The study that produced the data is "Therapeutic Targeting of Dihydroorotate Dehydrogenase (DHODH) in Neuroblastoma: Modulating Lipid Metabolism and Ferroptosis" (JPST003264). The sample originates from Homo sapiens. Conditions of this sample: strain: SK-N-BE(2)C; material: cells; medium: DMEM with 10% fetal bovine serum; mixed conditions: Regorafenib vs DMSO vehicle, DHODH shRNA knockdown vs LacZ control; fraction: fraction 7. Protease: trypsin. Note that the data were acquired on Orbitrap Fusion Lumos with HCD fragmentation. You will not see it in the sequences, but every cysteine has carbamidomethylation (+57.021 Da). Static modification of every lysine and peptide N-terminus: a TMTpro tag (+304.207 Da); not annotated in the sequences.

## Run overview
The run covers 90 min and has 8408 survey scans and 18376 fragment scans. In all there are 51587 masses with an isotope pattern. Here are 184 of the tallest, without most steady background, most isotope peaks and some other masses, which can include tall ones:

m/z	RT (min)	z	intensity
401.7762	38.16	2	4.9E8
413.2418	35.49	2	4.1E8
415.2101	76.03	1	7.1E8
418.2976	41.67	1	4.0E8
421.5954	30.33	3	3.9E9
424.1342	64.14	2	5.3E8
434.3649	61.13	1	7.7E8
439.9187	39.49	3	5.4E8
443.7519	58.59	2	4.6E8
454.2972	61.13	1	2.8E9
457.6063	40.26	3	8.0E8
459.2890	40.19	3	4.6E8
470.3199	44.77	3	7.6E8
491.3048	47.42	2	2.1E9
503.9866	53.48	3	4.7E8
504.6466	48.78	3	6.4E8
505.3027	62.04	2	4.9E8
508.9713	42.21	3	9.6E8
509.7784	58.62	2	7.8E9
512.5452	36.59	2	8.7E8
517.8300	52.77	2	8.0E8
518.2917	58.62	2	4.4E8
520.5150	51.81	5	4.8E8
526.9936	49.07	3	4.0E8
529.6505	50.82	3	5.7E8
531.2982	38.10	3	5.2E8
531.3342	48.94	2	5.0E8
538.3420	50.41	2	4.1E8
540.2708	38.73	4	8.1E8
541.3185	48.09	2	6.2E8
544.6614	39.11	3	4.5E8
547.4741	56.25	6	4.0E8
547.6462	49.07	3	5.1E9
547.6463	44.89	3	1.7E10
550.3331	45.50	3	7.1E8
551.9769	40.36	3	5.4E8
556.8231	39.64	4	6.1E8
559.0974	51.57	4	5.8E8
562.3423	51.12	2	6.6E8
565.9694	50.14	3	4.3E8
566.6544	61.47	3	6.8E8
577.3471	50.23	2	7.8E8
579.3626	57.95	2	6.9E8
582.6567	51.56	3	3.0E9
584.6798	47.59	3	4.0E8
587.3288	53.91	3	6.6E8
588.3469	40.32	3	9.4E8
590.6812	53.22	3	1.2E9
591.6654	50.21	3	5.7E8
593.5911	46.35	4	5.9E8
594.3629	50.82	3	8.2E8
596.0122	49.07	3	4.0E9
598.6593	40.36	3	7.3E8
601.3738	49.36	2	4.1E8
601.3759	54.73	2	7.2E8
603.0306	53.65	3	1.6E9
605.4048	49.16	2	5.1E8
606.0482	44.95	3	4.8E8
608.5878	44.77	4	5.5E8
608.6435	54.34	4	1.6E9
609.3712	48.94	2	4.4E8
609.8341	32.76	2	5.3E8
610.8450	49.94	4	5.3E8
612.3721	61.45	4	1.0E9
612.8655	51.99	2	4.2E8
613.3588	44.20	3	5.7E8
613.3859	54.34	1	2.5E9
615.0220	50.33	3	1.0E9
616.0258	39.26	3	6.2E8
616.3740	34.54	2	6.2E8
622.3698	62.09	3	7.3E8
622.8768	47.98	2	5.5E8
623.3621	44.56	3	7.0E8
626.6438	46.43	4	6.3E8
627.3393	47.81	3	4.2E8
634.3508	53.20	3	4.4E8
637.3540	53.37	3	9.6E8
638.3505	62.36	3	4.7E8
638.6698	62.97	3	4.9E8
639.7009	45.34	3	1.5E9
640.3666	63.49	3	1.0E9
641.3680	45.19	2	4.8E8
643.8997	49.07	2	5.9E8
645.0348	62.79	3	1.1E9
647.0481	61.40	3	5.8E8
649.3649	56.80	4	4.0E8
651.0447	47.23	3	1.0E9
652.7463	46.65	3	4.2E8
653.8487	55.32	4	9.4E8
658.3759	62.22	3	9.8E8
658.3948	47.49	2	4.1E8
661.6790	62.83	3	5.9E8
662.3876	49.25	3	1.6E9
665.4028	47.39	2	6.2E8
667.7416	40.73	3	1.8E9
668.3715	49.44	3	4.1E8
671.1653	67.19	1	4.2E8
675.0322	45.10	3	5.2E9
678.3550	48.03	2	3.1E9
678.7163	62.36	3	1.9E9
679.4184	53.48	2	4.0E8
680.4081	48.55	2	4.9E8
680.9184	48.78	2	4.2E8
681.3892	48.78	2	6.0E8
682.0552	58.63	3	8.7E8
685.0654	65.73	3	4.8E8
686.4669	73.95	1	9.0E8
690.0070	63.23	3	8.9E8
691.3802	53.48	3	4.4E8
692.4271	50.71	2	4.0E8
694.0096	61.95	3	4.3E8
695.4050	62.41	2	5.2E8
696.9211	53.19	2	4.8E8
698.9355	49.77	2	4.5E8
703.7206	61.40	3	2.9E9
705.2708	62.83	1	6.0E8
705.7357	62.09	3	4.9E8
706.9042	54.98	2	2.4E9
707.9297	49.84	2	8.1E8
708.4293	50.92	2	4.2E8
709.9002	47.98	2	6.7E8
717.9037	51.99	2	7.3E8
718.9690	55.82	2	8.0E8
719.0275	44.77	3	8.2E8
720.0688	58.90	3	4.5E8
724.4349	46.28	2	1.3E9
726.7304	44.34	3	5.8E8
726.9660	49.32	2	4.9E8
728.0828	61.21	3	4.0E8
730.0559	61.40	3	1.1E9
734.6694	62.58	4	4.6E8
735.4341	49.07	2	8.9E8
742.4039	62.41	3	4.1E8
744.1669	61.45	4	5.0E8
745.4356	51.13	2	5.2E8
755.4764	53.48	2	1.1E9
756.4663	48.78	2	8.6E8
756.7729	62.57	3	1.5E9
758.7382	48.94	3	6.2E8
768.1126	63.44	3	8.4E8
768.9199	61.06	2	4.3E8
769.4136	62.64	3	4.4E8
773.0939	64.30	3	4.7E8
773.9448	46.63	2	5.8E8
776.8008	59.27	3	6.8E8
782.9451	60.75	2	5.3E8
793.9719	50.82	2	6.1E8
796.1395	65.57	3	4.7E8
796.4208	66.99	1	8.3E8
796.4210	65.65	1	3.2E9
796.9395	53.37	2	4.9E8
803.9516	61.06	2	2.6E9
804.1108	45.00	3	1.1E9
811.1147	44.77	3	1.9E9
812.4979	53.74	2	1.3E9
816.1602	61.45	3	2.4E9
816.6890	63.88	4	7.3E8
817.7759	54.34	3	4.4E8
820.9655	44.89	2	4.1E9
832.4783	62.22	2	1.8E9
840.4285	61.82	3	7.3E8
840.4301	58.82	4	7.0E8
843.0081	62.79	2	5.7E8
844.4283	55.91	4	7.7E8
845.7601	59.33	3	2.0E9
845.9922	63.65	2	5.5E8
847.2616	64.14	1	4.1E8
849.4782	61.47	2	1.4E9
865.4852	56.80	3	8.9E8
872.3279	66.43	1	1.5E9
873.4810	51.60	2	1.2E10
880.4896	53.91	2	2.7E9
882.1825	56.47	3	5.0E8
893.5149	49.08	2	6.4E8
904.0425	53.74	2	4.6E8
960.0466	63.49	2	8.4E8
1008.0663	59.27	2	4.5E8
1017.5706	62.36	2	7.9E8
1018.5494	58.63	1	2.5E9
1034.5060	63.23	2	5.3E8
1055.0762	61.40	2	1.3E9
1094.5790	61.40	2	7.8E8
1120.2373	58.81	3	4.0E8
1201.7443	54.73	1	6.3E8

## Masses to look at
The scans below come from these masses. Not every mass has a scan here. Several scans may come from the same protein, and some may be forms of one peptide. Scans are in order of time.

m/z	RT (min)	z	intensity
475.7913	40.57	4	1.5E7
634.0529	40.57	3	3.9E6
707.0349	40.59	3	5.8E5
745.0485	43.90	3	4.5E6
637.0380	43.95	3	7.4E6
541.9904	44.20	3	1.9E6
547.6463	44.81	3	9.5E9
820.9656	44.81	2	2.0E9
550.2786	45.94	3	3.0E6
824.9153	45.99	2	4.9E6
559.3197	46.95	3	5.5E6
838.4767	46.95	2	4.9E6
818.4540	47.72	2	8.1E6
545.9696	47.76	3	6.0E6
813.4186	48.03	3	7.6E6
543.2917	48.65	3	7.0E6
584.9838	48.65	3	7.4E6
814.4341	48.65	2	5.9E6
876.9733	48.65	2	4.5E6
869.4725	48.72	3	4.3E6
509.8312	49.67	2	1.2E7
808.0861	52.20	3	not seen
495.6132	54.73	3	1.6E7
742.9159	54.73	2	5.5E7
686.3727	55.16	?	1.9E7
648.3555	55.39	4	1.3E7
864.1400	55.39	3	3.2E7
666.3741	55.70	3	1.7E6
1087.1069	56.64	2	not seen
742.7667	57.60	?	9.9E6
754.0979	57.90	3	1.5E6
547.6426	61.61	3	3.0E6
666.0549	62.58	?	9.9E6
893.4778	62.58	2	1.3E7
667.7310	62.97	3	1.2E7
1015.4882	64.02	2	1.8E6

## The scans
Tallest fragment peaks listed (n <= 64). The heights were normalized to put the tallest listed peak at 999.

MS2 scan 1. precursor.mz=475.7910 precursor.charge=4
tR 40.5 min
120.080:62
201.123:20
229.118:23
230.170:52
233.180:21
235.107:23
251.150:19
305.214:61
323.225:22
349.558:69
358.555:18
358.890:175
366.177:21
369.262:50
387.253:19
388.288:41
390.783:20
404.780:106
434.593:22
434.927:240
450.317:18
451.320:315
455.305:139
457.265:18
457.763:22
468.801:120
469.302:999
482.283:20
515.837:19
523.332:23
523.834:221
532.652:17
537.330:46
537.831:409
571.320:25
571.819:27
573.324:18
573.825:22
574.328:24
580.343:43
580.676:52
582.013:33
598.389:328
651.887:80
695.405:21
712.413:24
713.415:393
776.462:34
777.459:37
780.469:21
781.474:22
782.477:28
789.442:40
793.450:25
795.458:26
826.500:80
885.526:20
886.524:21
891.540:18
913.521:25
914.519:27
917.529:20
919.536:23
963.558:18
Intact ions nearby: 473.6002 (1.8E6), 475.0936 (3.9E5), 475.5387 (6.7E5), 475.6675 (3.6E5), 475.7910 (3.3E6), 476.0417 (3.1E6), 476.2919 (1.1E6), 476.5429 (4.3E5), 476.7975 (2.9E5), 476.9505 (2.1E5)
Ion assignments:
ion	m/z
y1 +K	451.320
y2 +F	598.389
y3 +D	713.415
y4 +L	826.500
y5 +H	963.558
y5^2+	482.283
b1^2+ +K	369.262
b2^2+ +A	404.780
b3^2+ +E	469.302
b4^2+ +H	537.831
b4^3+	358.890
b6^2+ +LD	651.887
b6^3+	434.927
y3-H2O	695.405
int(LD-CO)	201.123
int(LD)	229.118
int(HL)	251.150
int(HLD)	366.177
imm. F	120.080
intact tag	305.214
Candidate: KAEHLDFK, probability 99%
From: E3 SUMO-protein ligase RanBP2 (RANBP2, P49792)

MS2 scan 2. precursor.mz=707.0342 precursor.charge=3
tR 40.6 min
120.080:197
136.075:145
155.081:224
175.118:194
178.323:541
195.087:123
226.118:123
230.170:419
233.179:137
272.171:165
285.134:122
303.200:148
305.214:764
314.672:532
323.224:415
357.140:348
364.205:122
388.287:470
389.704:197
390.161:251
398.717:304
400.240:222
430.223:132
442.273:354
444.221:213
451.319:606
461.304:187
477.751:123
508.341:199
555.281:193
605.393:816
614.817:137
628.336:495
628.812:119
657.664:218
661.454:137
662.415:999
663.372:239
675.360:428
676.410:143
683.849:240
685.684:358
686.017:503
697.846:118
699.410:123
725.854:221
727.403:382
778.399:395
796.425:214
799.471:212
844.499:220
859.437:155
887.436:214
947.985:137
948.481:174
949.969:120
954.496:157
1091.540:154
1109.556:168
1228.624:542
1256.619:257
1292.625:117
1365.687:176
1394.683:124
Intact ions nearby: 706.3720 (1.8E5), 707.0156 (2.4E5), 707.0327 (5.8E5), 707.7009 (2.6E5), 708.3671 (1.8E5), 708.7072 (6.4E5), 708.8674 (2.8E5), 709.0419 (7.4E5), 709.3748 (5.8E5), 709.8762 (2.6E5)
Ion assignments:
ion	m/z
y1 +K	451.319
y2 +G	508.341
y3 +P	605.393
y3^2+	303.200
y4 +G	662.415
y5 +H	799.471
y5^2+	400.240
b3 +RSD	663.372
b4 +D	778.399
b4^2+	389.704
b7-CH4SO	1109.556
b8-CH4SO	1256.619
imm. F	120.080
intact tag	305.214
Candidate: RSDDM(ox)FTFHGPGK, probability 99%
From: E3 SUMO-protein ligase RanBP2 (RANBP2, P49792)

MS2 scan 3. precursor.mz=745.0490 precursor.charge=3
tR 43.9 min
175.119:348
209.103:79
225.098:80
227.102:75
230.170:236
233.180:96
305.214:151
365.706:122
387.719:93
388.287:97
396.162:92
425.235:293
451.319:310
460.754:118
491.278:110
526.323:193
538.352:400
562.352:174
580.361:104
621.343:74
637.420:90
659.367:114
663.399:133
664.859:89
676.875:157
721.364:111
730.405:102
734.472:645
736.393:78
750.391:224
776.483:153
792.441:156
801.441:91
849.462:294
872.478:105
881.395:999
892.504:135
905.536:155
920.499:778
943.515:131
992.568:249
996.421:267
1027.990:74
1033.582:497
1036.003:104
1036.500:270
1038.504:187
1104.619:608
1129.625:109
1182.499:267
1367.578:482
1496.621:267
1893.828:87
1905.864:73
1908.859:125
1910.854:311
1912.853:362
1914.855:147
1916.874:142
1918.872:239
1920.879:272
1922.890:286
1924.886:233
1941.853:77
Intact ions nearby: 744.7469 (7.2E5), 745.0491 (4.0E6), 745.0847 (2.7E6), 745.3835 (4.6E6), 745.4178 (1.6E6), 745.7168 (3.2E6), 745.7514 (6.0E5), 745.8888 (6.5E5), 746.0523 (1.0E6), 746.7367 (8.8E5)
Ion assignments:
ion	m/z
y1 +R	175.119
y6	721.364
y7 +C	881.395
y8 +D	996.421
y9 +W	1182.499
y11 +GQ	1367.578
y12 +E	1496.621
b4^2+	526.323
b6^2+ +WD	676.875
intact tag	305.214
Candidate: KEGQWDCSSCLVR, probability 99%
From: E3 SUMO-protein ligase RanBP2 (RANBP2, P49792)
Apparently also in the isolation window: GSLTEGALAHSGNPVSK, charge 3, m/z 745.08; its peaks: y1 451.319, y2 538.352, b3 562.352, y3 637.420, b4 663.399, y4 734.472, b5 792.441, b6 849.462, y6 905.536, b7 920.499, y7 992.568, b8 1033.582, b9 1104.619, y8 1129.625

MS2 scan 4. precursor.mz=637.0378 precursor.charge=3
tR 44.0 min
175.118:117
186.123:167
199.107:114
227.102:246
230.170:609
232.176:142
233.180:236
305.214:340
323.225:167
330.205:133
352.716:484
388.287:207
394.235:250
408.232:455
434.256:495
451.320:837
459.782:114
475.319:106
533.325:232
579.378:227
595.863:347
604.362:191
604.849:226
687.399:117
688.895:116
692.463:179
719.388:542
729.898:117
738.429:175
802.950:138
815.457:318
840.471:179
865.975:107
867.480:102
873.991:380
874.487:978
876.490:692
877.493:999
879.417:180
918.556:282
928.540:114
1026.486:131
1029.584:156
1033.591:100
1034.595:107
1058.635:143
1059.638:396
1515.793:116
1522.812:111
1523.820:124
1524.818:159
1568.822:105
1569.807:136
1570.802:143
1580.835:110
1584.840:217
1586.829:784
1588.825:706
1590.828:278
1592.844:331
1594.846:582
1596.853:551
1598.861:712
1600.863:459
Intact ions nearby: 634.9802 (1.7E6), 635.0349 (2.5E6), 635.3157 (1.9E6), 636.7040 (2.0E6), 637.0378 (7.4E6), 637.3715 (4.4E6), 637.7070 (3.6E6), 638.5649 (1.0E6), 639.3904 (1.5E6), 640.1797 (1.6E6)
Ion assignments:
ion	m/z
y1 +K	451.320
y4^2+ +CFK	595.863
y6^2+ +AD	688.895
y7^2+ +V	738.429
b1 +E	434.256
b2 +V	533.325
b3 +A	604.362
b4 +D	719.388
b5 +C	879.417
b6 +F	1026.486
b7^2+ +K	729.898
intact tag	305.214
Candidate: EVADCFKK, probability 99%
From: E3 SUMO-protein ligase RanBP2 (RANBP2, P49792)

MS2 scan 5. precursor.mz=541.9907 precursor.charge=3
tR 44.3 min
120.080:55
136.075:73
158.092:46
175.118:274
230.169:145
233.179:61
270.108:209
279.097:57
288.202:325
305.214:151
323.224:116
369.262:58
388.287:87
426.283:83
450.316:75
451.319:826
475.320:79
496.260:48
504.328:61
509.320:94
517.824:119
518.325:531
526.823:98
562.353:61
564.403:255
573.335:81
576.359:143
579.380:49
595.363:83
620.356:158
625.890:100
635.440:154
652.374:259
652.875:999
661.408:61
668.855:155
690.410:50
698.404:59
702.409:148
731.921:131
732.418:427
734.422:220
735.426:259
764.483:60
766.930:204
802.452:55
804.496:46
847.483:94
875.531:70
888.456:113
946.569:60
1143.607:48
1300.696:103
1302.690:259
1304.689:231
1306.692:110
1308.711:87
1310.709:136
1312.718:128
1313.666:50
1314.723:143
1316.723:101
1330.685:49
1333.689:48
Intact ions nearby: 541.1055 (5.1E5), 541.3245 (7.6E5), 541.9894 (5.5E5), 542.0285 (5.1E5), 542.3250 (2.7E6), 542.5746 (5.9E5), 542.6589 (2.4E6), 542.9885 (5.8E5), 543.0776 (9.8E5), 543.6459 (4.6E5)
Ion assignments:
ion	m/z
y1 +K	451.319
y2 +Q	579.380
b3 +SVE	620.356
b5 +LN	847.483
y2-NH3	562.353
intact tag	305.214
Candidate: SVELNPTQK, probability 90%
From: E3 SUMO-protein ligase RanBP2 (RANBP2, P49792) (or a close relative)

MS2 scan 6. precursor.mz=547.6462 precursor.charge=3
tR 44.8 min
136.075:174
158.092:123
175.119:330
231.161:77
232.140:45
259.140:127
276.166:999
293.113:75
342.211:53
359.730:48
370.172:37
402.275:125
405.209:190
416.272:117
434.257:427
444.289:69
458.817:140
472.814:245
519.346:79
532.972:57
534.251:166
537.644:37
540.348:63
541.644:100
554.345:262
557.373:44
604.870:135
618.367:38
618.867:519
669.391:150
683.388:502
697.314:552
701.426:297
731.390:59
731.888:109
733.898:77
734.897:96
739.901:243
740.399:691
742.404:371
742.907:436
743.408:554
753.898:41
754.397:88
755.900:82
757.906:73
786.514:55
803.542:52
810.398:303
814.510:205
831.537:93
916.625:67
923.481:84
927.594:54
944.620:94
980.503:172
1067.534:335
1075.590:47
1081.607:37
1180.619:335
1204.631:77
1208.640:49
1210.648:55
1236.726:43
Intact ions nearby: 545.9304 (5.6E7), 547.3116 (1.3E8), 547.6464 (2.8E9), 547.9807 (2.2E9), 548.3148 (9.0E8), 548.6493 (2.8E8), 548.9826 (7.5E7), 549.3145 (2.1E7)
Ion assignments:
ion	m/z
y1 +R	175.119
y2 +T	276.166
y3 +E	405.209
y4 +E	534.251
y5 +Y	697.314
y6 +I	810.398
y7 +L	923.481
y8 +G	980.503
y9 +S	1067.534
y10 +I	1180.619
b1^2+ +R	231.161
b4^2+ +ISG	359.730
b5 +L	831.537
b5^2+	416.272
b6 +I	944.620
b6^2+	472.814
b7^2+ +Y	554.345
b8 +E	1236.726
b8^2+	618.867
b9^2+ +E	683.388
y1-NH3	158.092
y2-NH3	259.140
b2-NH3	557.373
b4-NH3	701.426
b5-NH3	814.510
b6-NH3	927.594
a5	803.542
a6	916.625
precursor-H2O^3+	541.644
int(YE)	293.113
imm. Y	136.075
Candidate: RISGLIYEETR, probability 99%
From: Histone H4 (H4C1, P62805)

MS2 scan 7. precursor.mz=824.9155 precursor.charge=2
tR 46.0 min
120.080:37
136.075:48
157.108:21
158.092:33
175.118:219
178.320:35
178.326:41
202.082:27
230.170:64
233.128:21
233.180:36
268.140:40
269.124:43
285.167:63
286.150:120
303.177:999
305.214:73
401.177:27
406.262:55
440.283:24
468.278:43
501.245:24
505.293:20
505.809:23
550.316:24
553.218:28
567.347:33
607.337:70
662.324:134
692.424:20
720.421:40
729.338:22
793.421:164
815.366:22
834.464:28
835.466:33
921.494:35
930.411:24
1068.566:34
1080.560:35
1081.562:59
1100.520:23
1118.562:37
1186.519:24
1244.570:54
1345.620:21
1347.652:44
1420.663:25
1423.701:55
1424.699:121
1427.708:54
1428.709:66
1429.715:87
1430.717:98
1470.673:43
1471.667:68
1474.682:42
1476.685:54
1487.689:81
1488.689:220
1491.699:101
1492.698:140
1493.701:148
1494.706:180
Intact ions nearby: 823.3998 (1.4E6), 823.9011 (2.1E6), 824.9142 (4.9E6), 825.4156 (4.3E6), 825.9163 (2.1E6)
Ion assignments:
ion	m/z
y1 +R	175.118
y2 +Q	303.177
y6	815.366
b1 +T	406.262
b3 +GS	550.316
b4 +G	607.337
b5 +L	720.421
b6 +N	834.464
b7 +S	921.494
b8 +F	1068.566
y1-H2O	157.108
y1-NH3	158.092
y2-H2O	285.167
y2-NH3	286.150
y3-NH3	401.177
a5	692.424
int(GSG)	202.082
imm. F	120.080
imm. Y	136.075
intact tag	305.214
Candidate: TGSGLNSFYDQR, probability 99%
From: E3 SUMO-protein ligase RanBP2 (RANBP2, P49792)

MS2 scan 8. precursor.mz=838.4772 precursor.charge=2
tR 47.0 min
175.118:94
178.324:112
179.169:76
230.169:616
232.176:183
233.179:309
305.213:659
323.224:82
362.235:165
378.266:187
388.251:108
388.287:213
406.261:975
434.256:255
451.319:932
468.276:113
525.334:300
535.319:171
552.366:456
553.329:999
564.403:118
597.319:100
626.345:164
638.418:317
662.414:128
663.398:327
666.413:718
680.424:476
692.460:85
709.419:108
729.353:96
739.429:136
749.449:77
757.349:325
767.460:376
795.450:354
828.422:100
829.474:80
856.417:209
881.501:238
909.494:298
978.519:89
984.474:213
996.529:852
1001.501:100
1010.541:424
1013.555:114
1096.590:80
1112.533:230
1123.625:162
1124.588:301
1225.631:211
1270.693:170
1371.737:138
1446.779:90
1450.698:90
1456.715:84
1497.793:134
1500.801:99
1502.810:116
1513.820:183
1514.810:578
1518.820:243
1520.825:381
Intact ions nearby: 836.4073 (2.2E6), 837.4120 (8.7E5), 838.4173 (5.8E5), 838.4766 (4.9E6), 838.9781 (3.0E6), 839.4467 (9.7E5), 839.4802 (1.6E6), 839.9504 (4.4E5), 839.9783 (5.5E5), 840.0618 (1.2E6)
Ion assignments:
ion	m/z
y1 +K	451.319
y2 +T	552.366
y3 +Q	680.424
y4 +D	795.450
y5 +N	909.494
y6 +T	1010.541
y7 +L	1123.625
y8 +F	1270.693
b1 +T	406.261
b2 +F	553.329
b3 +L	666.413
b4 +T	767.460
b5 +N	881.501
b6 +D	996.529
b7 +Q	1124.588
b8 +T	1225.631
y3-H2O	662.414
y3-NH3	663.398
b2-H2O	535.319
b4-H2O	749.449
b6-H2O	978.519
a1	378.266
a2	525.334
a3	638.418
a7	1096.590
precursor-H2O^2+	829.474
intact tag	305.213
Candidate: TFLTNDQTK, probability 99%
From: E3 SUMO-protein ligase RanBP2 (RANBP2, P49792) (or a close relative)

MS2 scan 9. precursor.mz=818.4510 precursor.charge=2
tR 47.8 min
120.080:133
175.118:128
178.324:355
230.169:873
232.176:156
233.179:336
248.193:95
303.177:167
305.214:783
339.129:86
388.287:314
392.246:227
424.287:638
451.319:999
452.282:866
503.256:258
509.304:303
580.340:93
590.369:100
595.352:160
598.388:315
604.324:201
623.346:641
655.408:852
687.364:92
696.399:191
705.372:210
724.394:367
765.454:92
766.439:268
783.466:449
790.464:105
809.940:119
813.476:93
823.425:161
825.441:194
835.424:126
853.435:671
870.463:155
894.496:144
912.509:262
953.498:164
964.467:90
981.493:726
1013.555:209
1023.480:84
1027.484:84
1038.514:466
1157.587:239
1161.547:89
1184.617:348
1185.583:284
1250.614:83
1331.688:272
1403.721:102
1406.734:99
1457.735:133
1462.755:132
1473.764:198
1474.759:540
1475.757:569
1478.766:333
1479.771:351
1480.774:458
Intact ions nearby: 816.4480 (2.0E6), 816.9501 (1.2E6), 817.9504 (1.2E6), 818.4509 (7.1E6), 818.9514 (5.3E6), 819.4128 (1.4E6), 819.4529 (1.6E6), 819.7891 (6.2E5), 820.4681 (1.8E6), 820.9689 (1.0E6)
Ion assignments:
ion	m/z
y1 +K	451.319
y2 +F	598.388
y3 +G	655.408
y4 +Q	783.466
y5 +E	912.509
y6 +T	1013.555
y8 +GN	1184.617
b1 +F	452.282
b2 +G	509.304
b3 +N	623.346
b4 +T	724.394
b5 +E	853.435
b6 +Q	981.493
b7 +G	1038.514
b8 +F	1185.583
y4-H2O	765.454
y4-NH3	766.439
y5-H2O	894.496
b5-H2O	835.424
b6-NH3	964.467
a1	424.287
a3	595.352
a4	696.399
a5	825.441
a6	953.498
a8	1157.587
precursor-NH3^2+	809.940
imm. F	120.080
intact tag	305.214
Candidate: FGNTEQGFK, probability 99%
From: E3 SUMO-protein ligase RanBP2 (RANBP2, P49792)

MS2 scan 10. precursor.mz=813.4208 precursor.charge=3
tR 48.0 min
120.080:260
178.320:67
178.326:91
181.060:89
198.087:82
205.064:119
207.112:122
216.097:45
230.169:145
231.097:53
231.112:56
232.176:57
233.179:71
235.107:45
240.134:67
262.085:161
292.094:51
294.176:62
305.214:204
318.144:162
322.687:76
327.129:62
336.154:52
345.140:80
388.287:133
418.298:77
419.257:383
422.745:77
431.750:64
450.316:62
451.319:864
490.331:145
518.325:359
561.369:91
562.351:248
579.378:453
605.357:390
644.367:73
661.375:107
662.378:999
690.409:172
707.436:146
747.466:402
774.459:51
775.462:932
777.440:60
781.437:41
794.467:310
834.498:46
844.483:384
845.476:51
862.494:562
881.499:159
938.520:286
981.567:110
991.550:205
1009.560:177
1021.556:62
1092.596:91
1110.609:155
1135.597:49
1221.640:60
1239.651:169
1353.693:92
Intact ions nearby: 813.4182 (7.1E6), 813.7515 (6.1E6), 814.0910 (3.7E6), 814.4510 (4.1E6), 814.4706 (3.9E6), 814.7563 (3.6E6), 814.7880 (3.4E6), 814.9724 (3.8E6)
Ion assignments:
ion	m/z
y1 +K	451.319
y2 +Q	579.378
y3 +Q	707.436
y4 +S	794.467
y5 +S	881.499
y6 +G	938.520
b1 +N	419.257
b2 +V	518.325
b3 +S	605.357
b4 +G	662.378
b5 +I	775.462
b6 +S	862.494
b7 +F	1009.560
b8 +T	1110.609
b9 +E	1239.651
b10 +N	1353.693
y2-H2O	561.369
y2-NH3	562.351
y3-NH3	690.409
y4-NH3	777.440
y7-CH4SO	1021.556
y8-CH4SO	1135.597
b4-H2O	644.367
b6-H2O	844.483
b7-H2O	991.550
b8-H2O	1092.596
b9-H2O	1221.640
a2	490.331
a5	747.466
a6	834.498
a7	981.567
int(SQ-H2O)	198.087
int(M(ox)G)	205.064
int(SF-CO)	207.112
int(SQ)	216.097
int(TE)	231.097
int(SF)	235.107
int(NM(ox))	262.085
int(M(ox)GS)	292.094
int(SFT-H2O)	318.144
int(TEN-H2O)	327.129
int(SFT)	336.154
int(TEN)	345.140
imm. F	120.080
intact tag	305.214
Candidate: NVSGISFTENM(ox)GSSQQK, probability 99%
From: E3 SUMO-protein ligase RanBP2 (RANBP2, P49792)

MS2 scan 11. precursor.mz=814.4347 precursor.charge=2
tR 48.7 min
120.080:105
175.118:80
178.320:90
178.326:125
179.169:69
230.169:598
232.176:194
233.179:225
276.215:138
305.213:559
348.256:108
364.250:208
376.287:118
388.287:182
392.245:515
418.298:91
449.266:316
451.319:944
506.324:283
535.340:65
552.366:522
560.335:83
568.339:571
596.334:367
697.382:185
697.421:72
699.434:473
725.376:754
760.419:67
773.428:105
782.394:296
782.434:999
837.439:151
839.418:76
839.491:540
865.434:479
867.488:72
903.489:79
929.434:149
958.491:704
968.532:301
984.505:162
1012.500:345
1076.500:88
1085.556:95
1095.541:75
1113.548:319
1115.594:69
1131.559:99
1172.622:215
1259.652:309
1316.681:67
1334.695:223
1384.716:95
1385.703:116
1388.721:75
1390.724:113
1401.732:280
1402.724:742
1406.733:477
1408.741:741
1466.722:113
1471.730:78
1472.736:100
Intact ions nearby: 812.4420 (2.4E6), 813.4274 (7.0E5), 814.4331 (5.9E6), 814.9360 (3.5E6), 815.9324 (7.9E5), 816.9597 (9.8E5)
Ion assignments:
ion	m/z
y1 +K	451.319
y2 +T	552.366
y3 +F	699.434
y5 +GM(ox)	903.489
b1 +S	392.245
b2 +G	449.266
b3 +F	596.334
b4 +E	725.376
b5 +G	782.394
b6 +M(ox)	929.434
b7 +F	1076.500
y2-NH3	535.340
y5-CH4SO	839.491
y6-CH4SO	968.532
y8-CH4SO	1172.622
b6-CH4SO	865.434
b7-CH4SO	1012.500
b8-CH4SO	1113.548
a1	364.250
a3	568.339
a4	697.382
precursor-CH4SO^2+	782.434
imm. F	120.080
intact tag	305.213
Candidate: SGFEGM(ox)FTK, probability 99%
From: E3 SUMO-protein ligase RanBP2 (RANBP2, P49792)

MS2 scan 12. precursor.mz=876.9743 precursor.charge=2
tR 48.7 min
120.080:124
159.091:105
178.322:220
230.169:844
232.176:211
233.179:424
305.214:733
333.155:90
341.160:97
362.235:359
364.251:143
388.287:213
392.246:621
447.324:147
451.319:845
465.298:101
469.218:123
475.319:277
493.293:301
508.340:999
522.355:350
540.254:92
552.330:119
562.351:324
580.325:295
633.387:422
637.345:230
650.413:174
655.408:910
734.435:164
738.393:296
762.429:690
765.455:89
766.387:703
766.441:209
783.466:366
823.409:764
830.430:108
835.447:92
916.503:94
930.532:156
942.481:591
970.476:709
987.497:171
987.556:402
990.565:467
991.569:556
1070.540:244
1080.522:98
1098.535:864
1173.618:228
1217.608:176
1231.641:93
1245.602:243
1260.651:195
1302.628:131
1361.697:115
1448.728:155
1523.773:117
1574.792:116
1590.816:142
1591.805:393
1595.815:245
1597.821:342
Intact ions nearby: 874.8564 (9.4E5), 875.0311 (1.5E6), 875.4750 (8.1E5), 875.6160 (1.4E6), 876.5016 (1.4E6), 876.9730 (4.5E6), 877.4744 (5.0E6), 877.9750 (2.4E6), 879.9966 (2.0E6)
Ion assignments:
ion	m/z
y1 +K	451.319
y2 +G	508.340
y3 +F	655.408
y4 +Q	783.466
y5 +F	930.532
y6 +G	987.556
y8 +GE	1173.618
y9 +S	1260.651
y10 +T	1361.697
b1 +S	392.246
b2 +T	493.293
b3 +S	580.325
b4 +G	637.345
b5 +E	766.387
b6 +G	823.409
b7 +F	970.476
b8 +Q	1098.535
b9 +F	1245.602
b10 +G	1302.628
y4-H2O	765.455
y4-NH3	766.441
b8-H2O	1080.522
a1	364.251
a2	465.298
a3	552.330
a5	738.393
a7	942.481
a8	1070.540
a9	1217.608
int(GFQ)	333.155
imm. F	120.080
intact tag	305.214
Candidate: STSGEGFQFGK, probability 99%
From: E3 SUMO-protein ligase RanBP2 (RANBP2, P49792) (or a close relative)

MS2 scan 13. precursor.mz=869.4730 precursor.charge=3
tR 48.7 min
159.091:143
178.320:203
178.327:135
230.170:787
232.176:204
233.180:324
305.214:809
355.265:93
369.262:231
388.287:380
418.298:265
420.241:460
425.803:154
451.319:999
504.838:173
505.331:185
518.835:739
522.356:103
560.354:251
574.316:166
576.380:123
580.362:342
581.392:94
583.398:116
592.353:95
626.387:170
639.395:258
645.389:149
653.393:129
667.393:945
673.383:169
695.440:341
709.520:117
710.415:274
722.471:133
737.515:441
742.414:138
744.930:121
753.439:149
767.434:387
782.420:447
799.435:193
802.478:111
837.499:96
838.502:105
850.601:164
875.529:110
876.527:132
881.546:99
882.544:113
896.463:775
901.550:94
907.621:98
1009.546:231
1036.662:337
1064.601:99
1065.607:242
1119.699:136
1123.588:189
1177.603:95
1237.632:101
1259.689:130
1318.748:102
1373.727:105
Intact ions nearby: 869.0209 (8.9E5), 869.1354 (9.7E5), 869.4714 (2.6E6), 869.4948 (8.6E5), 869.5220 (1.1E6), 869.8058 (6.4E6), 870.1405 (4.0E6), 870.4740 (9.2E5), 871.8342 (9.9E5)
Ion assignments:
ion	m/z
y1 +K	451.319
y2 +E	580.362
y3 +S	667.393
y4 +D	782.420
y5 +N	896.463
y6 +L	1009.546
y7 +N	1123.588
y8 +N	1237.632
b1 +K	737.515
b1^2+	369.262
b2 +L	850.601
b2^2+	425.803
b3 +G	907.621
b4 +E	1036.662
b4^2+	518.835
b5^2+ +M(ox)	592.353
b7^2+ +WN	742.414
b8^2+ +N	799.435
b5-CH4SO	1119.699
a1	709.520
imm. W	159.091
intact tag	305.214
Candidate: KLGEM(ox)WNNLNDSEK, probability 99%
From: High mobility group protein B3 (HMGB3, O15347)

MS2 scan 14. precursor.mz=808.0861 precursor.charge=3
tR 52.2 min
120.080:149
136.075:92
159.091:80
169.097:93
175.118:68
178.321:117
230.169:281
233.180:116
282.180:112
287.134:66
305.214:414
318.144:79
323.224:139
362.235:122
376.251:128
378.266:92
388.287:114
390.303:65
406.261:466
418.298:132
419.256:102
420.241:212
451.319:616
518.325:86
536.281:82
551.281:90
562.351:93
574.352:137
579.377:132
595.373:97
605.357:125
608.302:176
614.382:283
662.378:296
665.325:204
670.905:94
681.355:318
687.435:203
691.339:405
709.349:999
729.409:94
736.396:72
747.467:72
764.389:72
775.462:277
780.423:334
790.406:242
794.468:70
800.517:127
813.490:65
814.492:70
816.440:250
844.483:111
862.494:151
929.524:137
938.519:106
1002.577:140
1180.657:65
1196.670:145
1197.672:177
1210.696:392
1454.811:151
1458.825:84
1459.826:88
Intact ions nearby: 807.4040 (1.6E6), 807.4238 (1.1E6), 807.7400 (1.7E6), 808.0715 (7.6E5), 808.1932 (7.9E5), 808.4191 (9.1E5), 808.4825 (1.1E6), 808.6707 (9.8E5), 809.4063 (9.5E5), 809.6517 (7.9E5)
Against scan 10, the neutral mass is about 16.00 Da lighter. Shared peaks include that scan's b3, b4, b5, b6, y1, y2, y4 and y6.
Ion assignments:
ion	m/z
y1 +K	451.319
y2 +Q	579.377
y4 +SQ	794.468
y6 +GS	938.519
b1 +N	419.256
b2 +V	518.325
b3 +S	605.357
b4 +G	662.378
b5 +I	775.462
b6 +S	862.494
y2-NH3	562.351
b6-H2O	844.483
a5	747.467
imm. F	120.080
intact tag	305.214
Candidate: NVSGISFTENMGSSQQK, probability 99%
From: E3 SUMO-protein ligase RanBP2 (RANBP2, P49792)
Apparently also in the isolation window: TPALISDYK, charge 2, m/z 808.48; its peaks: b3 574.352, y2 614.382, b4 687.435, y3 729.409, b5 800.517, y4 816.440, y5 929.524, b7 1002.577, y8 1210.696

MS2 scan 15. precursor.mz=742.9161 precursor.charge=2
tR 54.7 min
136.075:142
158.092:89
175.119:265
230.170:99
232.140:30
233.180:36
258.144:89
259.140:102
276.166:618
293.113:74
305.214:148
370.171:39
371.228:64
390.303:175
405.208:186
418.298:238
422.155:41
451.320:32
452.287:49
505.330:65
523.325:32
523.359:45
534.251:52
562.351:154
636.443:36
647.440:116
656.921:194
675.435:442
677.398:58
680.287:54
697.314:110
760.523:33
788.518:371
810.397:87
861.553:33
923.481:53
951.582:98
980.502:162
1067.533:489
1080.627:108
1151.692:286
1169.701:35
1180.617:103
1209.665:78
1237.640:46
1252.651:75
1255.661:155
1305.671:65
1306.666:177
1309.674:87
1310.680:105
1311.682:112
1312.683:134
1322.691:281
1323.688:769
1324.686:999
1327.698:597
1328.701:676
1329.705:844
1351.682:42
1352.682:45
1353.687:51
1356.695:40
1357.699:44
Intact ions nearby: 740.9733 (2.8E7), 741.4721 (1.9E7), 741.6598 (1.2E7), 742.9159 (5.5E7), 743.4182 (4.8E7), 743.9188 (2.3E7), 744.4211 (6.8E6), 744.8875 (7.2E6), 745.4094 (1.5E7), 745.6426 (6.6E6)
Compared with scan 6, this peptide measures about 156.10 Da lighter. The peaks in common include scan 6's y2, y3, y4, y5, y6, y7, y8 and y9. Shifted by that mass: that scan's b5 to 675.435 (b4 here), b6 to 788.518 (b5 here), b8 to 1080.627 (b7 here).
Ion assignments:
ion	m/z
y1 +R	175.119
y2 +T	276.166
y3 +E	405.208
y4 +E	534.251
y5 +Y	697.314
y6 +I	810.397
y7 +L	923.481
y8 +G	980.502
y9 +S	1067.533
b1 +I	418.298
b2 +S	505.330
b3 +G	562.351
b4 +L	675.435
b5 +I	788.518
b6 +Y	951.582
b7 +E	1080.627
b8 +E	1209.665
y1-NH3	158.092
y2-NH3	259.140
y5-NH3	680.287
a1	390.303
a4	647.440
a5	760.523
int(SGL)	258.144
int(SGLI)	371.228
int(YEE)	422.155
imm. Y	136.075
intact tag	305.214
Candidate: ISGLIYEETR, probability 99%
From: Histone H4 (H4C1, P62805)

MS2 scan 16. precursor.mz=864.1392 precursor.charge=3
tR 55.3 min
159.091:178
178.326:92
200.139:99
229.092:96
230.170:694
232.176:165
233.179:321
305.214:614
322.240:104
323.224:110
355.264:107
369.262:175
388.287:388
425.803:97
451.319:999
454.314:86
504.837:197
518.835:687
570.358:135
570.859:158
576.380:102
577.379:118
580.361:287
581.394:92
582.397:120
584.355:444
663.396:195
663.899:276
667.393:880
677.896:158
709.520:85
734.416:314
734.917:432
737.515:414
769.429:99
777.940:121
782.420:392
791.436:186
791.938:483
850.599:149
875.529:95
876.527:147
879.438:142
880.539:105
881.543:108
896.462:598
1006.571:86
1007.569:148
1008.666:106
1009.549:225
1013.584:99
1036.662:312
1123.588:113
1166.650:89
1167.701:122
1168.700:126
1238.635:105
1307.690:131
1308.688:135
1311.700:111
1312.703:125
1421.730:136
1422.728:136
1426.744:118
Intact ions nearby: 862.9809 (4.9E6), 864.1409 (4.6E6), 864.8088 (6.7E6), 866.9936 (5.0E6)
Compared with scan 13, the neutral mass is about 16.00 Da lighter. Shared peaks include scan 13's b4^2+, y1, y2, y3, y4, y5, y6 and y7. Shifted by that mass, divided by the ion's charge: that scan's b5^2+ to 584.355, b7^2+ to 734.416, b8^2+ to 791.436.
Ion assignments:
ion	m/z
y1 +K	451.319
y2 +E	580.361
y3 +S	667.393
y4 +D	782.420
y5 +N	896.462
y6 +L	1009.549
y7 +N	1123.588
b1 +K	737.515
b1^2+	369.262
b2 +L	850.599
b2^2+	425.803
b3^2+ +G	454.314
b4 +E	1036.662
b4^2+	518.835
b5 +M	1167.701
b5^2+	584.355
b7^2+ +WN	734.416
b8^2+ +N	791.436
y5-NH3	879.438
a1	709.520
a4	1008.666
int(NN)	229.092
imm. W	159.091
intact tag	305.214
b7^2+ 13C	734.917
b5 13C	1168.700
Candidate: KLGEMWNNLNDSEK, probability 99%
From: High mobility group protein B3 (HMGB3, O15347)

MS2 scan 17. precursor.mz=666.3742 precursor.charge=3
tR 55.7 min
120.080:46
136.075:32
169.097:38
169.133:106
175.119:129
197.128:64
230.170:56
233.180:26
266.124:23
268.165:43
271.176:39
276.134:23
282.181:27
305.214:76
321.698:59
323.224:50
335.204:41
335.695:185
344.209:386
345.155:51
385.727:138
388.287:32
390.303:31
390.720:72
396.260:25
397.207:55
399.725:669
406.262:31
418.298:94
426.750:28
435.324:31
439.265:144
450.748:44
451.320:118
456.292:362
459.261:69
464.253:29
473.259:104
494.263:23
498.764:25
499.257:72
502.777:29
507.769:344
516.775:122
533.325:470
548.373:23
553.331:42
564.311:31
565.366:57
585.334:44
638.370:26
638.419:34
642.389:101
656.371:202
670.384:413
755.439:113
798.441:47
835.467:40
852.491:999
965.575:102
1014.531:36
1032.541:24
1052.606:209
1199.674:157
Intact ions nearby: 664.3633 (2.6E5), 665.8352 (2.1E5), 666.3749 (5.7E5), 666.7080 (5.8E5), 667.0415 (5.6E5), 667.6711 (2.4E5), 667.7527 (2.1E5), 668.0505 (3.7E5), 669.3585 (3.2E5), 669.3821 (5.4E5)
Ion assignments:
ion	m/z
y1 +R	175.119
y4 +PAL	456.292
y5 +E	585.334
y6 +A	656.371
y7 +V	755.439
y8 +P	852.491
y8^2+	426.750
y9 +L	965.575
y10 +S	1052.606
y11 +F	1199.674
b1 +L	418.298
b2 +D	533.325
b3 +H	670.384
b3^2+	335.695
b4 +Q	798.441
b4^2+	399.725
b5^2+ +F	473.259
b6 +S	1032.541
b6^2+	516.775
y2-NH3	271.176
y4-NH3	439.265
y8-NH3	835.467
b4-H2O^2+	390.720
b5-H2O^2+	464.253
b6-H2O	1014.531
b6-H2O^2+	507.769
b7-H2O^2+	564.311
a1	390.303
a3	642.389
int(PA)	169.097
int(PV-CO)	169.133
int(PV)	197.128
int(HQ)	266.124
int(PVA)	268.165
int(QF)	276.134
int(PAL)	282.181
int(PVAE)	397.207
int(PVAEP)	494.263
imm. F	120.080
intact tag	305.214
Candidate: LDHQFSLPVAEPALR, probability 99%
From: Histone deacetylase 4 (HDAC4, P56524)

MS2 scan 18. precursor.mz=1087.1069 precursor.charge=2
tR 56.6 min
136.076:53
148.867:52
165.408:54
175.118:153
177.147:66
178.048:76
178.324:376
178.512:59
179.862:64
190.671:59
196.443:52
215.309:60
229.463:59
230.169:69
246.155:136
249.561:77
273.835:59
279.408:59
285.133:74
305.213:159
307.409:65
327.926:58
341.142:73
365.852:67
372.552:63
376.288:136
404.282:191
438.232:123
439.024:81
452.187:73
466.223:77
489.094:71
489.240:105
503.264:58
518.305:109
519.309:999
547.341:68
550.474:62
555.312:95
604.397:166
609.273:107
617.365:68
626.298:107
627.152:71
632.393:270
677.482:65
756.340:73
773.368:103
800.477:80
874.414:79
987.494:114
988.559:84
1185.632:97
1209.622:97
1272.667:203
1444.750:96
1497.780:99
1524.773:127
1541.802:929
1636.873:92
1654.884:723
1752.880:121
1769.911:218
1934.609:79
Ion assignments:
ion	m/z
y1 +R	175.118
y2 +A	246.155
y4 +NE	489.240
y5 +H	626.298
y6 +F	773.368
y7 +T	874.414
y8 +I	987.494
y10 +VV	1185.632
y11 +S	1272.667
y13 +AT	1444.750
y14 +P	1541.802
y15 +L	1654.884
y16 +D	1769.911
b1 +V	404.282
b2 +D	519.309
b3 +L	632.393
b5 +PA	800.477
b7 +TS	988.559
y5-NH3	609.273
y6-NH3	756.340
y14-NH3	1524.773
y15-H2O	1636.873
y16-NH3	1752.880
a1	376.288
a3	604.397
int(FH)	285.133
int(HNEA)	452.187
int(PATSVV)	555.312
intact tag	305.213
Candidate: VDLPATSVVITFHNEAR, probability 90%
From: Polypeptide N-acetylgalactosaminyltransferase 2 (GALNT2, Q10471)

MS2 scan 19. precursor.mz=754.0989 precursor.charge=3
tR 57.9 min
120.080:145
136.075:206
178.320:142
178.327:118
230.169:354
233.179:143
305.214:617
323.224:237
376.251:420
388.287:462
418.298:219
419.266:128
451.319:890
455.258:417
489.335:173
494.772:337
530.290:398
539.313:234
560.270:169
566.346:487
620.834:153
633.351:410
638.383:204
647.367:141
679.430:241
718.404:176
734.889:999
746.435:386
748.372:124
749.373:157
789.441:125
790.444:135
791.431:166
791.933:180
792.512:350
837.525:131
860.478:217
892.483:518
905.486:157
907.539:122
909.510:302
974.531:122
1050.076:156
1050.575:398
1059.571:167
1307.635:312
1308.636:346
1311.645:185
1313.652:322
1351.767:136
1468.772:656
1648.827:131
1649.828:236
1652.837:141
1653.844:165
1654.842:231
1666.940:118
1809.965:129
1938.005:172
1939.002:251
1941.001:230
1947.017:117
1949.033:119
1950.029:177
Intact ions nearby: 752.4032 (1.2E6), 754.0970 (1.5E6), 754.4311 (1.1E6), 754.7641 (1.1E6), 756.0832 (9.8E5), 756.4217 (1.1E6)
Ion assignments:
ion	m/z
y1 +K	451.319
y2 +D	566.346
y3 +I	679.430
y4 +L	792.512
y5 +D	907.539
y9	1351.767
b1 +A	376.251
b2 +Y	539.313
b3 +V	638.383
b5 +RD	909.510
b5^2+	455.258
b8^2+ +PYA	620.834
b10 +LD	1468.772
b10^2+	734.889
b11^2+ +L	791.431
b13 +ID	1809.965
b13^2+	905.486
b5-NH3	892.483
int(PYALD)	560.270
imm. Y	136.075
intact tag	305.214
b11^2+ 13C	791.933
Candidate: AYVRDPYALDLIDK, probability 99%
From: Cyclin-dependent kinase 9 (CDK9, P50750)

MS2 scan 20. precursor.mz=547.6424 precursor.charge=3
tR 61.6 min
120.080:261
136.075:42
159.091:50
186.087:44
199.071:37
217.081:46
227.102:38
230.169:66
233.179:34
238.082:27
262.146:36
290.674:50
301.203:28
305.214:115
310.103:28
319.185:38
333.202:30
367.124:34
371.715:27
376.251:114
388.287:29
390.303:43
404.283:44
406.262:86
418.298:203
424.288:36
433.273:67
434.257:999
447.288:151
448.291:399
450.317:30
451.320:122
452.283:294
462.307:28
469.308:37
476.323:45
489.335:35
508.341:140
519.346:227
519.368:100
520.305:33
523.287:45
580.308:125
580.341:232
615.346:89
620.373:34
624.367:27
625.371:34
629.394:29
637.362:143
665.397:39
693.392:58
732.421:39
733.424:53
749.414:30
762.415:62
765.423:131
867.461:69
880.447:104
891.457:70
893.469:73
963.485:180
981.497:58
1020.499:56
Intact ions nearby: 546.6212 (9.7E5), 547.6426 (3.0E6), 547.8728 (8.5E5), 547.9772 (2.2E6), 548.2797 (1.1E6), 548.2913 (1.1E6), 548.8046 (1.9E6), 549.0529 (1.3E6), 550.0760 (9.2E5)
Ion assignments:
ion	m/z
y1 +K	451.320
y2 +G	508.341
b1 +F	452.283
b2 +Y	615.346
b3 +F	762.415
b4 +E	891.457
b5 +E	1020.499
a1	424.288
imm. F	120.080
imm. Y	136.075
intact tag	305.214
Candidate: FYFEELGK, probability 99%
From: Polypeptide N-acetylgalactosaminyltransferase 2 (GALNT2, Q10471)

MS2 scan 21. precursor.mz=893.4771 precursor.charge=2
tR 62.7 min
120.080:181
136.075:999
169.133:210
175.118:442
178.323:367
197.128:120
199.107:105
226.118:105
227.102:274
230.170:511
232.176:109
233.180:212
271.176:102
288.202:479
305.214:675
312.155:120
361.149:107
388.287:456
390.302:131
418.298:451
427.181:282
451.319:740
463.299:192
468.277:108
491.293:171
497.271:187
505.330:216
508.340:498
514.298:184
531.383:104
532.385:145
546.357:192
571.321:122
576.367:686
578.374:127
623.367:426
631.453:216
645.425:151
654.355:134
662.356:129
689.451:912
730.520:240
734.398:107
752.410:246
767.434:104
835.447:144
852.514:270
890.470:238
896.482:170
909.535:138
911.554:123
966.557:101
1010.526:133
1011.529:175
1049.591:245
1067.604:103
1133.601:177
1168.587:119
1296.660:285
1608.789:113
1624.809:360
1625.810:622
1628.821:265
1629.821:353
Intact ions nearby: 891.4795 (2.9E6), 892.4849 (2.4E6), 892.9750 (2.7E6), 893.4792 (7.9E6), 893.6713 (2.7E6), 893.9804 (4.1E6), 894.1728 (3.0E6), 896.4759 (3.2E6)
Ion assignments:
ion	m/z
y1 +R	175.118
y2 +L	288.202
y4 +PE	514.298
y7 +NVY	890.470
b1 +W	491.293
b2 +Y	654.355
b3 +L	767.434
b4 +E	896.482
b5 +N	1010.526
y2-NH3	271.176
y4-NH3	497.271
a1	463.299
imm. Y	136.075
intact tag	305.214
Candidate: WYLENVYPELR, probability 99%
From: Polypeptide N-acetylgalactosaminyltransferase 2 (GALNT2, Q10471)

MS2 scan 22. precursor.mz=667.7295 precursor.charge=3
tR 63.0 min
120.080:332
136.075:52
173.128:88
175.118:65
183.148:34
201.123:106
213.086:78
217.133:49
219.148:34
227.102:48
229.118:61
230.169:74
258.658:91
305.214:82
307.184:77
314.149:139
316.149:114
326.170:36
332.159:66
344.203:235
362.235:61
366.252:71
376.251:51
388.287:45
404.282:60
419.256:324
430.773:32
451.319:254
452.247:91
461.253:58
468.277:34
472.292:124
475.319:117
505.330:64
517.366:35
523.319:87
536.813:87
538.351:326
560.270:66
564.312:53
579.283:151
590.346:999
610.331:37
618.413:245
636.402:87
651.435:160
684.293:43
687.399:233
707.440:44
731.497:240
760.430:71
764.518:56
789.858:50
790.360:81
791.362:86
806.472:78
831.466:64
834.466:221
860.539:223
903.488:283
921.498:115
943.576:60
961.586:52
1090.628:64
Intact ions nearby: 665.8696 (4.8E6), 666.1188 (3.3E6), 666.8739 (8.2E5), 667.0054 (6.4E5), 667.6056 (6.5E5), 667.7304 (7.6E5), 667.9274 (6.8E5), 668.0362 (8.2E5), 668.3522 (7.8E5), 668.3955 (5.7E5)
Ion assignments:
ion	m/z
y1 +K	451.319
y2 +S	538.351
y3 +L	651.435
y4 +L	764.518
b1 +V	404.282
b2 +T	505.330
b3 +L	618.413
b4 +L	731.497
b5 +E	860.539
b6 +T	961.586
b7 +E	1090.628
b6-H2O	943.576
intact tag	305.214
Candidate: VTLLETEM(ox)LLSK, probability 99%
From: Centrosomal protein of 44 kDa (CEP44, Q9C0F1)

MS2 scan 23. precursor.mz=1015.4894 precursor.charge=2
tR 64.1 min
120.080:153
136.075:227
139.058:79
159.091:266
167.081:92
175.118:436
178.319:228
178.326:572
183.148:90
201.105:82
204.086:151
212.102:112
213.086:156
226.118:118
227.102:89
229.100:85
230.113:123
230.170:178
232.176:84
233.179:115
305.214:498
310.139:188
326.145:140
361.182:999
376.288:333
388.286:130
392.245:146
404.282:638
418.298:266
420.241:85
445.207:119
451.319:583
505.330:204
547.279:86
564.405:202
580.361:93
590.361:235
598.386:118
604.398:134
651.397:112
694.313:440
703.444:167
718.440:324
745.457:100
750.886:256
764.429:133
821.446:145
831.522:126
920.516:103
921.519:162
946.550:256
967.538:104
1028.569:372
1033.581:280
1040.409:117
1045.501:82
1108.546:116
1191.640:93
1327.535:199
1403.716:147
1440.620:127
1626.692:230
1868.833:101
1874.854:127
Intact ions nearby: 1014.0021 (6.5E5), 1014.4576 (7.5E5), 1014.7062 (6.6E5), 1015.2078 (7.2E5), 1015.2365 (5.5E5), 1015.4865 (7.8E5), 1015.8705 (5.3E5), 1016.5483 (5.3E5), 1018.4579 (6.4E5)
Ion assignments:
ion	m/z
y1 +R	175.118
y3 +GE	361.182
y6 +FAD	694.313
y9 +ACD	1040.409
y11 +WT	1327.535
y12 +L	1440.620
y13 +W	1626.692
b1 +V	404.282
b2 +W	590.361
b3 +L	703.444
a1	376.288
imm. F	120.080
imm. W	159.091
intact tag	305.214
Candidate: VWLWTACDFADGER, probability 99%
From: E3 SUMO-protein ligase RanBP2 (RANBP2, P49792)

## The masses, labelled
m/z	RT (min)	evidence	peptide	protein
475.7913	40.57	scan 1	KAEHLDFK	RANBP2
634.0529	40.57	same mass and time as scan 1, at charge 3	KAEHLDFK	RANBP2
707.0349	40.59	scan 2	RSDDM(ox)FTFHGPGK	RANBP2
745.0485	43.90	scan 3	KEGQWDCSSCLVR	RANBP2
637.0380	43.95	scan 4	EVADCFKK	RANBP2
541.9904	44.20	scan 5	SVELNPTQK	RANBP2 (or a close relative)
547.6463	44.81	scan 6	RISGLIYEETR	H4C1
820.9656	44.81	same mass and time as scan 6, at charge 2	RISGLIYEETR	H4C1
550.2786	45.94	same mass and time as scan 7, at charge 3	TGSGLNSFYDQR	RANBP2
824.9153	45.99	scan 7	TGSGLNSFYDQR	RANBP2
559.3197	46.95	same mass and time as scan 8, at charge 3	TFLTNDQTK	RANBP2 (or a close relative)
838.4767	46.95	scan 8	TFLTNDQTK	RANBP2 (or a close relative)
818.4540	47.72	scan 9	FGNTEQGFK	RANBP2
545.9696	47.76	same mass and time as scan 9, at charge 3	FGNTEQGFK	RANBP2
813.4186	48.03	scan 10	NVSGISFTENM(ox)GSSQQK	RANBP2
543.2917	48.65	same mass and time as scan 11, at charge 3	SGFEGM(ox)FTK	RANBP2
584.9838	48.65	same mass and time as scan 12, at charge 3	STSGEGFQFGK	RANBP2 (or a close relative)
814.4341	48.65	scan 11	SGFEGM(ox)FTK	RANBP2
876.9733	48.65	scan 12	STSGEGFQFGK	RANBP2 (or a close relative)
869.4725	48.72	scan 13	KLGEM(ox)WNNLNDSEK	HMGB3
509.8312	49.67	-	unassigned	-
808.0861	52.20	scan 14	NVSGISFTENMGSSQQK	RANBP2
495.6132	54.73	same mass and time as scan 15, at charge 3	ISGLIYEETR	H4C1
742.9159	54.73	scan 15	ISGLIYEETR	H4C1
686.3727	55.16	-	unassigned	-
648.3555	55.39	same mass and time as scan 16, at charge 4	KLGEMWNNLNDSEK	HMGB3
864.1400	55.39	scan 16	KLGEMWNNLNDSEK	HMGB3
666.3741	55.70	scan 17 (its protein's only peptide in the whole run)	LDHQFSLPVAEPALR	HDAC4 (rests on one peptide)
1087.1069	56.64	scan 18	VDLPATSVVITFHNEAR	GALNT2
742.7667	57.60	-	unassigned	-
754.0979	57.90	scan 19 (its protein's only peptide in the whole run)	AYVRDPYALDLIDK	CDK9 (rests on one peptide)
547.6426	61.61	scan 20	FYFEELGK	GALNT2
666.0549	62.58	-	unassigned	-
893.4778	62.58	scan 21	WYLENVYPELR	GALNT2
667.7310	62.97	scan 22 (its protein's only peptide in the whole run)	VTLLETEM(ox)LLSK	CEP44 (rests on one peptide)
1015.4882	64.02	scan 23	VWLWTACDFADGER	RANBP2

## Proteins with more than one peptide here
- Scans 1, 2, 3, 4, 5, 7, 8, 9, 10, 11, 12, 14 and 23: 12 peptides of E3 SUMO-protein ligase RanBP2 (RANBP2, P49792). These scans cover residues 86-94, 585-596, 1105-1121, 1127-1139, 1543-1555, 1597-1605, 1852-1860, 1953-1963, 2182-2190, 2401-2414, 3028-3035 and 3178-3185 of its 3224 residues. 3 of the peptides could also come from a close relative.
- Scans 6 and 15: 2 peptides of Histone H4 (H4C1, P62805). These scans cover residues 46-56 of its 103 residues.
- Scans 18, 20 and 21: 3 peptides of Polypeptide N-acetylgalactosaminyltransferase 2 (GALNT2, Q10471). These scans cover residues 133-149, 316-323 and 428-438 of its 571 residues.